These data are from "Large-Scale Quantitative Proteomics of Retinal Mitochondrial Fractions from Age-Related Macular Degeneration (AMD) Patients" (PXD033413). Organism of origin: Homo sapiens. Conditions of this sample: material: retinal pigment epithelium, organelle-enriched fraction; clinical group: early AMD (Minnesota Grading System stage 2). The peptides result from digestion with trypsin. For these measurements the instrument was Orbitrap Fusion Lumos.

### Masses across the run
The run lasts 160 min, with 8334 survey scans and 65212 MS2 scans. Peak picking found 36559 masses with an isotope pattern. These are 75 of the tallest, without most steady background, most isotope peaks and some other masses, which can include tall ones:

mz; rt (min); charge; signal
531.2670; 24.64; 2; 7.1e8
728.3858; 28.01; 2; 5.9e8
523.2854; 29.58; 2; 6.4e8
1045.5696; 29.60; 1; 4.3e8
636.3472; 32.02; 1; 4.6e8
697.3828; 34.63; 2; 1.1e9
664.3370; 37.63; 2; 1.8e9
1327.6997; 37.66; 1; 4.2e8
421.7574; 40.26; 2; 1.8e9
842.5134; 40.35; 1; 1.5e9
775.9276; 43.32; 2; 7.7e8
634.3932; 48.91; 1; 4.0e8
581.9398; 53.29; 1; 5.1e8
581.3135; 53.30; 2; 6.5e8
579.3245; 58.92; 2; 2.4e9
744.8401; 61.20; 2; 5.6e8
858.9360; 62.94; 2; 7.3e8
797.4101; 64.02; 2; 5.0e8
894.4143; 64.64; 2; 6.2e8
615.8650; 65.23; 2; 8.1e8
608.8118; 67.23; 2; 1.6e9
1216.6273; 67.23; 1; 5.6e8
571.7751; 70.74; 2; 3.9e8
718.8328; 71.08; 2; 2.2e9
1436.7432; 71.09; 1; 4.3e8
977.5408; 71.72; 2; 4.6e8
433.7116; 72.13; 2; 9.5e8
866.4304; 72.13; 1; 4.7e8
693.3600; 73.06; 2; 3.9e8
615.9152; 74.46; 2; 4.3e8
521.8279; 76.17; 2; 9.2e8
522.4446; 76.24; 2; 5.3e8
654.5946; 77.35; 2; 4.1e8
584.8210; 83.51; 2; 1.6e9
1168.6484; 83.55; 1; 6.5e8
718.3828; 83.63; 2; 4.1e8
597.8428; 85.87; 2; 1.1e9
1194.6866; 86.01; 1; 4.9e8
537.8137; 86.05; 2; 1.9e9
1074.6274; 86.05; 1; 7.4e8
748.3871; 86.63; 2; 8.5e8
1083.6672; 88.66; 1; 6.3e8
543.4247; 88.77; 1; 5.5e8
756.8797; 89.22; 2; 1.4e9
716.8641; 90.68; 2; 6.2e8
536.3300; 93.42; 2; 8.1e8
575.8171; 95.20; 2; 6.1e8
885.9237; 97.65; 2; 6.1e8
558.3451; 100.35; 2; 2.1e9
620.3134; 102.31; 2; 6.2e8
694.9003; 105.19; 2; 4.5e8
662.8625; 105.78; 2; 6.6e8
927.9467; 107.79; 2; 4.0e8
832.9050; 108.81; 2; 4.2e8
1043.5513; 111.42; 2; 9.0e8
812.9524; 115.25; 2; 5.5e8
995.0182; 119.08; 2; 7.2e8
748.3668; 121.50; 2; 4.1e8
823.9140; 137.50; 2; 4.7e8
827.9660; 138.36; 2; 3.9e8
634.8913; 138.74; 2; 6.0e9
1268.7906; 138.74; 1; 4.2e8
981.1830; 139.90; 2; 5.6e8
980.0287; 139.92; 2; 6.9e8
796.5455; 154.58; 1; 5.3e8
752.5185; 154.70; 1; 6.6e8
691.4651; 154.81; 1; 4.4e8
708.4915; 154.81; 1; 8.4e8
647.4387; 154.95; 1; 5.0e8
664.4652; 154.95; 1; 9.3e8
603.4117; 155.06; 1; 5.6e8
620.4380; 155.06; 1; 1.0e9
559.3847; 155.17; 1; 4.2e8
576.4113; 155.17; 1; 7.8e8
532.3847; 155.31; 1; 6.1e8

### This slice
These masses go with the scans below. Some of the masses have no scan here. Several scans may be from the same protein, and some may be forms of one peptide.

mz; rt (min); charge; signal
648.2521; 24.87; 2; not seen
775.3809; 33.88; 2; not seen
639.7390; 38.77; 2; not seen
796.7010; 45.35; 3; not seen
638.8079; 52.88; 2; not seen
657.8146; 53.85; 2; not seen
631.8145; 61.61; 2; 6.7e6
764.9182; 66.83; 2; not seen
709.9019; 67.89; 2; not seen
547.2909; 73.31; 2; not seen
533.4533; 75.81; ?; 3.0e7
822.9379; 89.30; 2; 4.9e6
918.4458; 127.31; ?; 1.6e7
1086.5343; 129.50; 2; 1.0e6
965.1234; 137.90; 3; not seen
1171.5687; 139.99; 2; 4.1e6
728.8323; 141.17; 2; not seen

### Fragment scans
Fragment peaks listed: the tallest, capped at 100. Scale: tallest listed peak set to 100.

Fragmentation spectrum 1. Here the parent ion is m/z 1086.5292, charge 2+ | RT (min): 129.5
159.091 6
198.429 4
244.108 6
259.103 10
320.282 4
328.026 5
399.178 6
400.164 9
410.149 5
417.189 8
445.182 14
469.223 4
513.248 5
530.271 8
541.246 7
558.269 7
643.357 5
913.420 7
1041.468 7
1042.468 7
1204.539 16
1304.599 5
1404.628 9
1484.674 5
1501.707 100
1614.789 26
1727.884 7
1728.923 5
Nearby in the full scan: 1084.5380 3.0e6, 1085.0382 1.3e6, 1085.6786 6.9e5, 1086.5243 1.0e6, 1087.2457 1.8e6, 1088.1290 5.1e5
Proposed sequence: SNGWILPTVYQGMYNATTR
Confidence: 0.90
Source protein: Aflatoxin B1 aldehyde reductase member 2 (AKR7A2, O43488)
Peaks accounted for: 159.091 = immonium W; 244.108 = internal GW; 259.103 = b3; 417.189 = a4; 445.182 = b4; 530.271 = a5; 558.269 = b5; 913.420 = y8; 1041.468 = y9; 1042.468 = y9 iso1; 1204.539 = y10; 1484.674 = y13-NH3; 1501.707 = y13; 1614.789 = y14; 1727.884 = y15

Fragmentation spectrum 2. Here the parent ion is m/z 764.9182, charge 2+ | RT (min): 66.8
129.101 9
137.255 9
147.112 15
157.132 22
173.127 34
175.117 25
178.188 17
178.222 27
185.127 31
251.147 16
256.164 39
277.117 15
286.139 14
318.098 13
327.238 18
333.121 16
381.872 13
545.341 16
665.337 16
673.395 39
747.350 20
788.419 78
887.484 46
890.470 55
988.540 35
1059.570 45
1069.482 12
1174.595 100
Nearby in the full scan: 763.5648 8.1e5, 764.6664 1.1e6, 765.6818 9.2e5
Proposed sequence: LAAVDATVN[Deamidated]QVLASR
Confidence: 0.98
Source protein: Protein disulfide-isomerase A6 (PDIA6, Q15084)
Peaks accounted for: 157.132 = a2; 175.117 = y1; 185.127 = b2; 256.164 = b3; 286.139 = internal AVD; 545.341 = y5; 673.395 = y6; 788.419 = y7; 887.484 = y8; 988.540 = y9; 1059.570 = y10; 1174.595 = y11

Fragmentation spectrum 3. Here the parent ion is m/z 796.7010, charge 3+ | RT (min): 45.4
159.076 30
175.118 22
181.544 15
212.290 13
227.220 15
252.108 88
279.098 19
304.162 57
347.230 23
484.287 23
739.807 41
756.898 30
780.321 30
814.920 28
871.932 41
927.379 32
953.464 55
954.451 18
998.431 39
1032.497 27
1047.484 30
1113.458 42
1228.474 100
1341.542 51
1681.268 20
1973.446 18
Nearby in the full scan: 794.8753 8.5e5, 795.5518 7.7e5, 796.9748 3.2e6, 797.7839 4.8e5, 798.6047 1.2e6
Proposed sequence: unassigned

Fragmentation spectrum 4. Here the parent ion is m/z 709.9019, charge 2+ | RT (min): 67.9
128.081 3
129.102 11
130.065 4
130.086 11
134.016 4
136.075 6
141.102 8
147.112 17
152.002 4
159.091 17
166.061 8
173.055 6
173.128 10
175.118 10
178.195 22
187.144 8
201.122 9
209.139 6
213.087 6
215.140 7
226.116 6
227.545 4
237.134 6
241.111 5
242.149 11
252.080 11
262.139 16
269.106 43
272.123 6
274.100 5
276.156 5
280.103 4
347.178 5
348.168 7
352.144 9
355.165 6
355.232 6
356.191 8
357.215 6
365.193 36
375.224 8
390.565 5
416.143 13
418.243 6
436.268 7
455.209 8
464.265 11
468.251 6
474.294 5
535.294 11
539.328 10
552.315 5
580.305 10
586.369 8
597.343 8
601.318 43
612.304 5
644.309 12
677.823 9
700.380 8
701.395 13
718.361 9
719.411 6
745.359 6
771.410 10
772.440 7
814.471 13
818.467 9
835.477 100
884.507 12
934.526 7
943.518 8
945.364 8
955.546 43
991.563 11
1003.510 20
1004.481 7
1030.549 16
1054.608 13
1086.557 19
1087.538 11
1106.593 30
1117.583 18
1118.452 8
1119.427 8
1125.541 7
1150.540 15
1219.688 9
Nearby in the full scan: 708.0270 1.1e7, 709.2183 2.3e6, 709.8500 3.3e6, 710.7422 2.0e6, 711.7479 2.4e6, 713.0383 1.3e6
Proposed sequence: LNHVAIAVPDLEK
Confidence: 0.99
Source protein: Methylmalonyl-CoA epimerase, mitochondrial (MCEE, Q96PE7)
Peaks accounted for: 129.102 = y1-H2O; 130.086 = y1-NH3; 147.112 = y1; 276.156 = y2; 347.178 = b3-H2O; 348.168 = b3-NH3; 355.232 = internal VAIA; 365.193 = b3; 436.268 = a4; 455.209 = internal PDLE; 464.265 = b4; 535.294 = b5; 601.318 = y5; 700.380 = y6; 701.395 = precursor-NH3++; 719.411 = b7; 771.410 = y7; 884.507 = y8; 955.546 = y9; 1030.549 = b10; 1054.608 = y10

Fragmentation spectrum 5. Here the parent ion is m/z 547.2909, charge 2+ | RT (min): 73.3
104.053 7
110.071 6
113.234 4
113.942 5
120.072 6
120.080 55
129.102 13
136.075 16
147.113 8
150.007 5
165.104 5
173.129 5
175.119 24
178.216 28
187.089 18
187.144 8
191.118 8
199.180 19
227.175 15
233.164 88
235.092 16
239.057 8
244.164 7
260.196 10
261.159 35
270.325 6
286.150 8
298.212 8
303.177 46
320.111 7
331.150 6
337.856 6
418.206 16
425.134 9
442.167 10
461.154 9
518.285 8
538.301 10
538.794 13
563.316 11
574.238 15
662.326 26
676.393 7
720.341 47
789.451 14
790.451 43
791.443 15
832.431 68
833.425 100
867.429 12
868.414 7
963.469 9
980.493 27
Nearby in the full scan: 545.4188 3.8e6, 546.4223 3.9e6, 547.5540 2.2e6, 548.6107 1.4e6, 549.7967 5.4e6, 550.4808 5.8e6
Proposed sequence: LFLSDEELK
Confidence: 0.99
Source protein: Transient receptor potential cation channel subfamily M member 1 (TRPM1, Q7Z4N2)
Peaks accounted for: 120.080 = immonium F; 129.102 = y1-H2O; 147.113 = y1; 233.164 = a2; 260.196 = y2; 261.159 = b2; 461.154 = internal SDEE; 518.285 = y4; 720.341 = y6; 833.425 = y7; 963.469 = y8-NH3; 980.493 = y8

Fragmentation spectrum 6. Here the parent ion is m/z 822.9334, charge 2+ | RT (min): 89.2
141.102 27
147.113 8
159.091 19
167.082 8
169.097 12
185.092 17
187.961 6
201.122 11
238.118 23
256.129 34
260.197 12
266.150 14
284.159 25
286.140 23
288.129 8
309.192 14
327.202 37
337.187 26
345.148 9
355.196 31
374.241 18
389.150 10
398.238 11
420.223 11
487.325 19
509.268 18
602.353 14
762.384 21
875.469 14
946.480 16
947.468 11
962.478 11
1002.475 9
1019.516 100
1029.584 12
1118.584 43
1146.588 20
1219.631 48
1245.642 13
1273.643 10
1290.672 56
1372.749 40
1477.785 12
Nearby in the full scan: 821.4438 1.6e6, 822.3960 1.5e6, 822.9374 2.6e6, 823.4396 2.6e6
Proposed sequence: APSVATVGSIC[Carbamidomethyl]DLNLK
Confidence: 0.99
Source protein: Filamin-B (FLNB, O75369)
Peaks accounted for: 141.102 = a2; 147.113 = y1; 167.082 = internal PS-H2O; 169.097 = b2; 185.092 = internal PS; 201.122 = internal TV; 238.118 = b3-H2O; 256.129 = b3; 260.197 = y2; 266.150 = internal PSV-H2O; 284.159 = internal PSV; 327.202 = a4; 337.187 = b4-H2O; 355.196 = b4; 374.241 = y3; 389.150 = internal IC[Carbamidomethyl]D; 487.325 = y4; 509.268 = b6-H2O; 602.353 = y5; 762.384 = y6; 875.469 = y7; 1002.475 = y9-NH3; 1019.516 = y9; 1118.584 = y10; 1219.631 = y11; 1273.643 = y12-NH3; 1290.672 = y12

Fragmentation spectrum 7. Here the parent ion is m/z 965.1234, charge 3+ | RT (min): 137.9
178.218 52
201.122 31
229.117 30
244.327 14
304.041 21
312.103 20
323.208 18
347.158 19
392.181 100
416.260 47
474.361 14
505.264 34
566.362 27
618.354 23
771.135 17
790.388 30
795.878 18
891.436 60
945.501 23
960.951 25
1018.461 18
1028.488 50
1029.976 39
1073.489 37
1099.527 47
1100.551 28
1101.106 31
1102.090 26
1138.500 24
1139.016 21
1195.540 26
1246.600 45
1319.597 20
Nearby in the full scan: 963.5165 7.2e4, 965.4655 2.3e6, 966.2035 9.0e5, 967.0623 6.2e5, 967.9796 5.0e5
Proposed sequence: DLYILMSHTSGSAAEAFAHTMQDLQR
Confidence: 0.90
Source protein: Retinol-binding protein 3 (RBP3, P10745)
Peaks accounted for: 201.122 = a2; 229.117 = b2; 392.181 = b3; 416.260 = y3; 505.264 = b4; 618.354 = b5; 790.388 = y6; 891.436 = y7; 960.951 = y18++; 1028.488 = y8; 1099.527 = y9; 1138.500 = y21++; 1246.600 = y10

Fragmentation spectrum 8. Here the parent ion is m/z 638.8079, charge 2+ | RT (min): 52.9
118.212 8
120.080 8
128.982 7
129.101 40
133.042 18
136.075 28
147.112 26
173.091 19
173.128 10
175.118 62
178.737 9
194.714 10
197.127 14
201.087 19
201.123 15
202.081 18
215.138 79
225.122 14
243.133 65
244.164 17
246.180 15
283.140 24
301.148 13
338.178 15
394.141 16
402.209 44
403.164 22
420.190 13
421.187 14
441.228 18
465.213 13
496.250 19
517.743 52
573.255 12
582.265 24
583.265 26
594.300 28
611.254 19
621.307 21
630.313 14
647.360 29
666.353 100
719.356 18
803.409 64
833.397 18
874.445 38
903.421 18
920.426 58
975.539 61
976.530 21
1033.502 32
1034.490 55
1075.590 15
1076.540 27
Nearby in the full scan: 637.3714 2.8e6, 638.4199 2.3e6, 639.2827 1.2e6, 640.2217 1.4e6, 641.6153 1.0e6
Proposed sequence: IEC[Carbamidomethyl]AHGIGYTR
Confidence: 0.99
Source protein: NADH dehydrogenase [ubiquinone] iron-sulfur protein 5 (NDUFS5, O43920)
Peaks accounted for: 133.042 = immonium C(cam); 136.075 = immonium Y; 175.118 = y1; 215.138 = a2; 225.122 = b2-H2O; 243.133 = b2; 402.209 = y7++; 403.164 = b3; 496.250 = y4; 517.743 = y9++; 573.255 = y10-H2O++; 582.265 = y10++; 583.265 = a5; 611.254 = b5; 666.353 = y6; 803.409 = y7; 874.445 = y8

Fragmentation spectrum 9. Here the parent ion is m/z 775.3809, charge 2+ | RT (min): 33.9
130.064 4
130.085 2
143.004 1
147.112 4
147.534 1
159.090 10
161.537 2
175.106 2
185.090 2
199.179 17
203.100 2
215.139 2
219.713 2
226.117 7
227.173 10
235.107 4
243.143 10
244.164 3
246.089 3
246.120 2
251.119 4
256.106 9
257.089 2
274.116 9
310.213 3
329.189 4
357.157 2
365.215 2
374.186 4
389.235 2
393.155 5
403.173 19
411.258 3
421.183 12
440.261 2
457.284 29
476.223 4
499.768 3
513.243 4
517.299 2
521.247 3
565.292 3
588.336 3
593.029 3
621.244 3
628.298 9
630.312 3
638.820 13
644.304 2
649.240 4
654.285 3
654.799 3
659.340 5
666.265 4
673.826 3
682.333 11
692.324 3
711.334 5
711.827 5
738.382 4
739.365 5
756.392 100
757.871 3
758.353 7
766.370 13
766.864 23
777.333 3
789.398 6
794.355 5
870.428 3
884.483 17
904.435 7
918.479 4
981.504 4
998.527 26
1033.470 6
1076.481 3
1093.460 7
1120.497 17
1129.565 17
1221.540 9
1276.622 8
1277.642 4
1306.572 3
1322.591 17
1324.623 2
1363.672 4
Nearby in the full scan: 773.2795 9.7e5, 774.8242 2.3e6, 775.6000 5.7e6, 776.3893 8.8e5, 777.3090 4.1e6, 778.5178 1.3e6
Proposed sequence: WSFMNKPSDGRPK
Confidence: 0.99
Source protein: NADH dehydrogenase [ubiquinone] flavoprotein 1, mitochondrial (NDUFV1, P49821)
Peaks accounted for: 130.085 = y1-NH3; 147.112 = y1; 159.090 = immonium W; 185.090 = internal PS; 235.107 = internal SF; 243.143 = internal NK; 244.164 = y2; 246.089 = internal MN; 246.120 = a2; 256.106 = b2-H2O; 274.116 = b2; 393.155 = internal FMN; 403.173 = b3-H2O; 421.183 = b3; 440.261 = y4-NH3; 457.284 = y4; 499.768 = y9++; 521.247 = internal FMNK; 565.292 = y10++; 630.312 = y11-NH3++; 638.820 = y11++; 649.240 = b5-NH3; 659.340 = y6; 666.265 = b5; 673.826 = y12-NH3++; 682.333 = y12++; 738.382 = y7-H2O; 739.365 = y7-NH3; 756.392 = y7; 766.370 = precursor-H2O++; 766.864 = precursor-NH3++; 777.333 = b6-NH3; 794.355 = b6; 884.483 = y8; 981.504 = y9-NH3; 998.527 = y9; 1093.460 = b9; 1129.565 = y10; 1276.622 = y11; 1306.572 = b11; 1363.672 = y12
Likely interfering peptide: ILTTSEDSNAQEIK (2+), giving 227.173 = b2; 389.235 = y3; 789.398 = y7; 1033.470 = y9; 1120.497 = y10; 1221.540 = y11; 1322.591 = y12

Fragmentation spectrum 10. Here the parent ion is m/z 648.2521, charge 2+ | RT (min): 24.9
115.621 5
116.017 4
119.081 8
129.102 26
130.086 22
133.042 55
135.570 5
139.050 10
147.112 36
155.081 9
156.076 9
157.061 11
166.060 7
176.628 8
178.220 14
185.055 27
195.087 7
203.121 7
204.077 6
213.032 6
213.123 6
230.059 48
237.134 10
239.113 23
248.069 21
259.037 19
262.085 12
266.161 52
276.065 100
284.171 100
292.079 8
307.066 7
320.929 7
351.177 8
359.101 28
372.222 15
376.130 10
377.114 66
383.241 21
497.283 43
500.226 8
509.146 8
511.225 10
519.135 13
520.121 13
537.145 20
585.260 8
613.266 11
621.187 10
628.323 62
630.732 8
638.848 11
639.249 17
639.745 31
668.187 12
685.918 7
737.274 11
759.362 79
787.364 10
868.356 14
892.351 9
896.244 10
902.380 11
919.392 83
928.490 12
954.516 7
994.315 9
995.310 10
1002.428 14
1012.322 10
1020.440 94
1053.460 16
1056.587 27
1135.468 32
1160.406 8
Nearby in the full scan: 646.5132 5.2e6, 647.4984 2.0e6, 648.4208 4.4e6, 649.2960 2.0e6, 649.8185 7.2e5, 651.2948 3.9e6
Proposed sequence: C[Carbamidomethyl]DTC[Carbamidomethyl]MMNVHK
Confidence: 0.99
Source protein: Protein kinase C beta type (PRKCB, P05771)
Peaks accounted for: 129.102 = y1-H2O; 130.086 = y1-NH3; 133.042 = a1; 147.112 = y1; 237.134 = internal VH; 248.069 = a2; 262.085 = internal TC[Carbamidomethyl]; 266.161 = y2-H2O; 276.065 = b2; 284.171 = y2; 292.079 = internal C[Carbamidomethyl]M; 351.177 = internal NVH; 359.101 = b3-H2O; 377.114 = b3; 383.241 = y3; 497.283 = y4; 509.146 = a4; 519.135 = b4-H2O; 537.145 = b4; 628.323 = y5; 639.249 = precursor-H2O++; 639.745 = precursor-NH3++; 668.187 = b5; 759.362 = y6; 896.244 = b7-NH3; 919.392 = y7; 994.315 = b8-H2O; 995.310 = b8-NH3; 1002.428 = y8-H2O; 1020.440 = y8; 1135.468 = y9

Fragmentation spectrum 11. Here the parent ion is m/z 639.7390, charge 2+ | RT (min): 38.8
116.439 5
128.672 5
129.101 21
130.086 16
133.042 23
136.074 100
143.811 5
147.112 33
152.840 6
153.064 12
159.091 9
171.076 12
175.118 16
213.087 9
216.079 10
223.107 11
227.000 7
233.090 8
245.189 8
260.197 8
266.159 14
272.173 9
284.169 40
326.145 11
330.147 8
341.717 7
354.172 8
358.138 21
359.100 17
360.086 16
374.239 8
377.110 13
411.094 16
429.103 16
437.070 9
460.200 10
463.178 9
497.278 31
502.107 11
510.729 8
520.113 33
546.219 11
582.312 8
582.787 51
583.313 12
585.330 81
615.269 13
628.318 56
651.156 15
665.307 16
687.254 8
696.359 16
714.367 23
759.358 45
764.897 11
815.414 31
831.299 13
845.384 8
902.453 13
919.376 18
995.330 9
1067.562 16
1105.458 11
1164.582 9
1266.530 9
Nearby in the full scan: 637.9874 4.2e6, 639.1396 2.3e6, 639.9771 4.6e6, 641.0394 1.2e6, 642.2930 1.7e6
Compared with scan 10, this peptide measures about 17.03 Da lighter. Recurring here: that scan's y1, y2, y4, y5, y6 and y7. Moved by the same mass: scan 10's b3 to 360.086, b4 to 520.113, b5 to 651.156.
Proposed sequence: C[Pyro-carbamidomethyl]DTC[Carbamidomethyl]MMNVHK
Confidence: 0.75
Lower-ranked matches: none of these, probability 0.25
Source protein: Protein kinase C beta type (PRKCB, P05771), if the peptide is right
Peaks accounted for: 129.101 = y1-H2O; 130.086 = y1-NH3; 133.042 = immonium C(cam); 147.112 = y1; 266.159 = y2-H2O; 284.169 = y2; 359.100 = internal DTC[Carbamidomethyl]-H2O; 360.086 = b3; 377.110 = internal DTC[Carbamidomethyl]; 460.200 = y7++; 497.278 = y4; 502.107 = b4-H2O; 520.113 = b4; 628.318 = y5; 651.156 = b5; 759.358 = y6; 919.376 = y7

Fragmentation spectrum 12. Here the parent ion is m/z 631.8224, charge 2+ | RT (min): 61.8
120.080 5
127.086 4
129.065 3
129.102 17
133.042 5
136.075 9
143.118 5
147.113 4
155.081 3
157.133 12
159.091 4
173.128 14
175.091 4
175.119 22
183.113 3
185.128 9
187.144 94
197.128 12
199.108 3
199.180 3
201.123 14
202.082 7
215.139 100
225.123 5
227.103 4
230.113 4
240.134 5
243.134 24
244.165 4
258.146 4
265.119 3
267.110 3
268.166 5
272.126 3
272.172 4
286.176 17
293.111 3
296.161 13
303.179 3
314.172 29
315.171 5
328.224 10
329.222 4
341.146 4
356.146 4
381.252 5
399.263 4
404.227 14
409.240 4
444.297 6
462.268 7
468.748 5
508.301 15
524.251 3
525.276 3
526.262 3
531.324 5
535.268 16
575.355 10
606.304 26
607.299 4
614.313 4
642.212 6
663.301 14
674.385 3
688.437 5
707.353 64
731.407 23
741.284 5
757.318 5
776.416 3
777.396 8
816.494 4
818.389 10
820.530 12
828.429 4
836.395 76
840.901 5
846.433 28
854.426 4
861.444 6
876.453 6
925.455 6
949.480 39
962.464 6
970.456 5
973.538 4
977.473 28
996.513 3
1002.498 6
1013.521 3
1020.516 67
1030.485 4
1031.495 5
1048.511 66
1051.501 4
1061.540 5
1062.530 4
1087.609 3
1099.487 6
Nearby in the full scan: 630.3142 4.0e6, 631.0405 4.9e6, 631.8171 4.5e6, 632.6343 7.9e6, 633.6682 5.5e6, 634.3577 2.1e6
Proposed sequence: EIALETAMTQR
Confidence: 0.99
Source protein: Tyrosine-protein phosphatase non-receptor type 13 (PTPN13, Q12923)
Peaks accounted for: 157.133 = internal IA-CO; 175.119 = y1; 185.128 = internal IA; 215.139 = a2; 225.123 = b2-H2O; 230.113 = internal TQ; 243.134 = b2; 286.176 = a3; 296.161 = b3-H2O; 303.179 = y2; 314.172 = b3; 404.227 = y3; 535.268 = y4; 606.304 = y5; 707.353 = y6; 818.389 = y7-H2O; 836.395 = y7; 949.480 = y8; 1002.498 = y9-H2O; 1020.516 = y9

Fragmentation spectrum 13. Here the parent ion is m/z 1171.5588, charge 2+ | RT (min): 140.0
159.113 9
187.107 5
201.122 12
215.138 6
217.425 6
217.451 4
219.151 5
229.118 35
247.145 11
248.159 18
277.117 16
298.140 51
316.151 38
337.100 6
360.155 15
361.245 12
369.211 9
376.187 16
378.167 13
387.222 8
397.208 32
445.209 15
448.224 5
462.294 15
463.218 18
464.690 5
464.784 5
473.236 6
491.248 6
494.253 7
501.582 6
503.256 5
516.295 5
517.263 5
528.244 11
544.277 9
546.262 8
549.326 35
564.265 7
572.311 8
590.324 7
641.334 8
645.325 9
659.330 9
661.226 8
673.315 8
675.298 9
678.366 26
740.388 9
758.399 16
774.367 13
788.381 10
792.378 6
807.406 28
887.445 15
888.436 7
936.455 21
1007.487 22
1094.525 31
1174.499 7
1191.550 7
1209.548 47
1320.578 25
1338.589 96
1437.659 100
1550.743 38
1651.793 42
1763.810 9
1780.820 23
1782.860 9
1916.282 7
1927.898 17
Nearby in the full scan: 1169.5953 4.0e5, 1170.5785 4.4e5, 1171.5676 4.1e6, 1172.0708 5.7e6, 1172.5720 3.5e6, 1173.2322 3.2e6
Proposed sequence: VESVFETLVEDSAEEESTLTK
Confidence: 0.99
Source protein: Hypoxia up-regulated protein 1 (HYOU1, Q9Y4L1)
Peaks accounted for: 159.113 = internal SV-CO; 187.107 = internal SV; 201.122 = a2; 215.138 = internal TL; 219.151 = internal VF-CO; 229.118 = b2; 247.145 = internal VF; 248.159 = y2; 277.117 = internal FE; 298.140 = b3-H2O; 316.151 = b3; 360.155 = internal FET-H2O; 361.245 = y3; 376.187 = internal VFE; 378.167 = internal FET; 397.208 = b4-H2O; 462.294 = y4; 463.218 = internal ESVF; 491.248 = internal FETL; 544.277 = b5-H2O; 549.326 = y5; 673.315 = b6-H2O; 678.366 = y6; 774.367 = b7-H2O; 792.378 = b7; 807.406 = y7; 887.445 = b8-H2O; 936.455 = y8; 1007.487 = y9; 1094.525 = y10; 1209.548 = y11; 1320.578 = y12-H2O; 1338.589 = y12; 1437.659 = y13; 1550.743 = y14; 1651.793 = y15; 1763.810 = y16-NH3; 1780.820 = y16; 1927.898 = y17

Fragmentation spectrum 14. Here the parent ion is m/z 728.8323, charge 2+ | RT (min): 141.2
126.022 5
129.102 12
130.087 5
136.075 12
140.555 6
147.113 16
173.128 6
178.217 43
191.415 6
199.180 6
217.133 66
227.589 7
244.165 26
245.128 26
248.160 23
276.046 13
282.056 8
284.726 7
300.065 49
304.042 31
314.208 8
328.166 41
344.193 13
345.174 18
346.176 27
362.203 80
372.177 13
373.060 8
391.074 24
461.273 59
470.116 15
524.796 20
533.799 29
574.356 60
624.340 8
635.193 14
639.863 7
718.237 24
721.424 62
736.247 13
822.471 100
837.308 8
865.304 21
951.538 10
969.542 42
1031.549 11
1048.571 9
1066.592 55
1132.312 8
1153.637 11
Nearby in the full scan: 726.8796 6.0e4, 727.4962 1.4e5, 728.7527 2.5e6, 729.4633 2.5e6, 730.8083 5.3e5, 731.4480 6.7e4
Proposed sequence: C[Pyro-carbamidomethyl]C[Carbamidomethyl]SPFTFLVNTK
Confidence: 0.90
Source protein: Rab effector MyRIP (MYRIP, Q8NFW9)
Peaks accounted for: 129.102 = y1-H2O; 130.087 = y1-NH3; 147.113 = y1; 217.133 = internal PF-CO; 245.128 = internal PF; 248.160 = y2; 276.046 = a2; 304.042 = b2; 328.166 = internal PFT-H2O; 344.193 = y3-H2O; 345.174 = y3-NH3; 346.176 = internal PFT; 362.203 = y3; 373.060 = b3-H2O; 391.074 = b3; 461.273 = y4; 470.116 = b4-H2O; 524.796 = y9-H2O++; 533.799 = y9++; 574.356 = y5; 635.193 = b5; 718.237 = b6-H2O; 721.424 = y6; 736.247 = b6; 822.471 = y7; 865.304 = b7-H2O; 951.538 = y8-H2O; 969.542 = y8; 1066.592 = y9

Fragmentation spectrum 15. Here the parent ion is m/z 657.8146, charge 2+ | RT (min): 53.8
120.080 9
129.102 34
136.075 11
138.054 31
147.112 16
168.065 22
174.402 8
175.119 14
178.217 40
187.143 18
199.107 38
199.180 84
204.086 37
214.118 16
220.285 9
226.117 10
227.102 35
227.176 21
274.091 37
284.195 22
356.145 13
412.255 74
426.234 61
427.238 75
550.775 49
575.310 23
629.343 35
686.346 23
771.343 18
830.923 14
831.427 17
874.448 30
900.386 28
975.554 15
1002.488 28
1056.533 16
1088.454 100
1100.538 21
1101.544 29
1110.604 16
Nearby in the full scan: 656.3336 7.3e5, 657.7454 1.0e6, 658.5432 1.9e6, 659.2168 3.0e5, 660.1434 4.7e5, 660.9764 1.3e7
Proposed sequence: LLGMEDDEPPAK
Confidence: 0.99
Source protein: Transient receptor potential cation channel subfamily M member 1 (TRPM1, Q7Z4N2)
Peaks accounted for: 129.102 = y1-H2O; 147.112 = y1; 199.180 = a2; 227.176 = b2; 284.195 = b3; 412.255 = y4; 771.343 = y7; 900.386 = y8; 1088.454 = y10

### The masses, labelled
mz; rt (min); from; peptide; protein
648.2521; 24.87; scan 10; C[Carbamidomethyl]DTC[Carbamidomethyl]MMNVHK; PRKCB
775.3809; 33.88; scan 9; WSFMNKPSDGRPK; NDUFV1
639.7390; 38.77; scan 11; C[Pyro-carbamidomethyl]DTC[Carbamidomethyl]MMNVHK (uncertain); PRKCB, if the peptide is right
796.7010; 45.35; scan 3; unlabelled; -
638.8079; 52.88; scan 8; IEC[Carbamidomethyl]AHGIGYTR; NDUFS5
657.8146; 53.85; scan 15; LLGMEDDEPPAK; TRPM1
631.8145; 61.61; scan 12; EIALETAMTQR; PTPN13
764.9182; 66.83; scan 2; LAAVDATVN[Deamidated]QVLASR; PDIA6
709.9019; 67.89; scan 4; LNHVAIAVPDLEK; MCEE
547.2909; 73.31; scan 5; LFLSDEELK; TRPM1
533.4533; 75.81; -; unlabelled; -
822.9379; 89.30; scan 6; APSVATVGSIC[Carbamidomethyl]DLNLK; FLNB
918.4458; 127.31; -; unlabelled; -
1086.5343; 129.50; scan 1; SNGWILPTVYQGMYNATTR; AKR7A2
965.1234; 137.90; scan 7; DLYILMSHTSGSAAEAFAHTMQDLQR; RBP3
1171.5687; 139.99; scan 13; VESVFETLVEDSAEEESTLTK; HYOU1
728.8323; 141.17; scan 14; C[Pyro-carbamidomethyl]C[Carbamidomethyl]SPFTFLVNTK; MYRIP

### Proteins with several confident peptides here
- Scans 5 and 15: 2 peptides of Transient receptor potential cation channel subfamily M member 1 (TRPM1, Q7Z4N2). These scans cover residues 572-583 and 1145-1153 of its 1603 residues.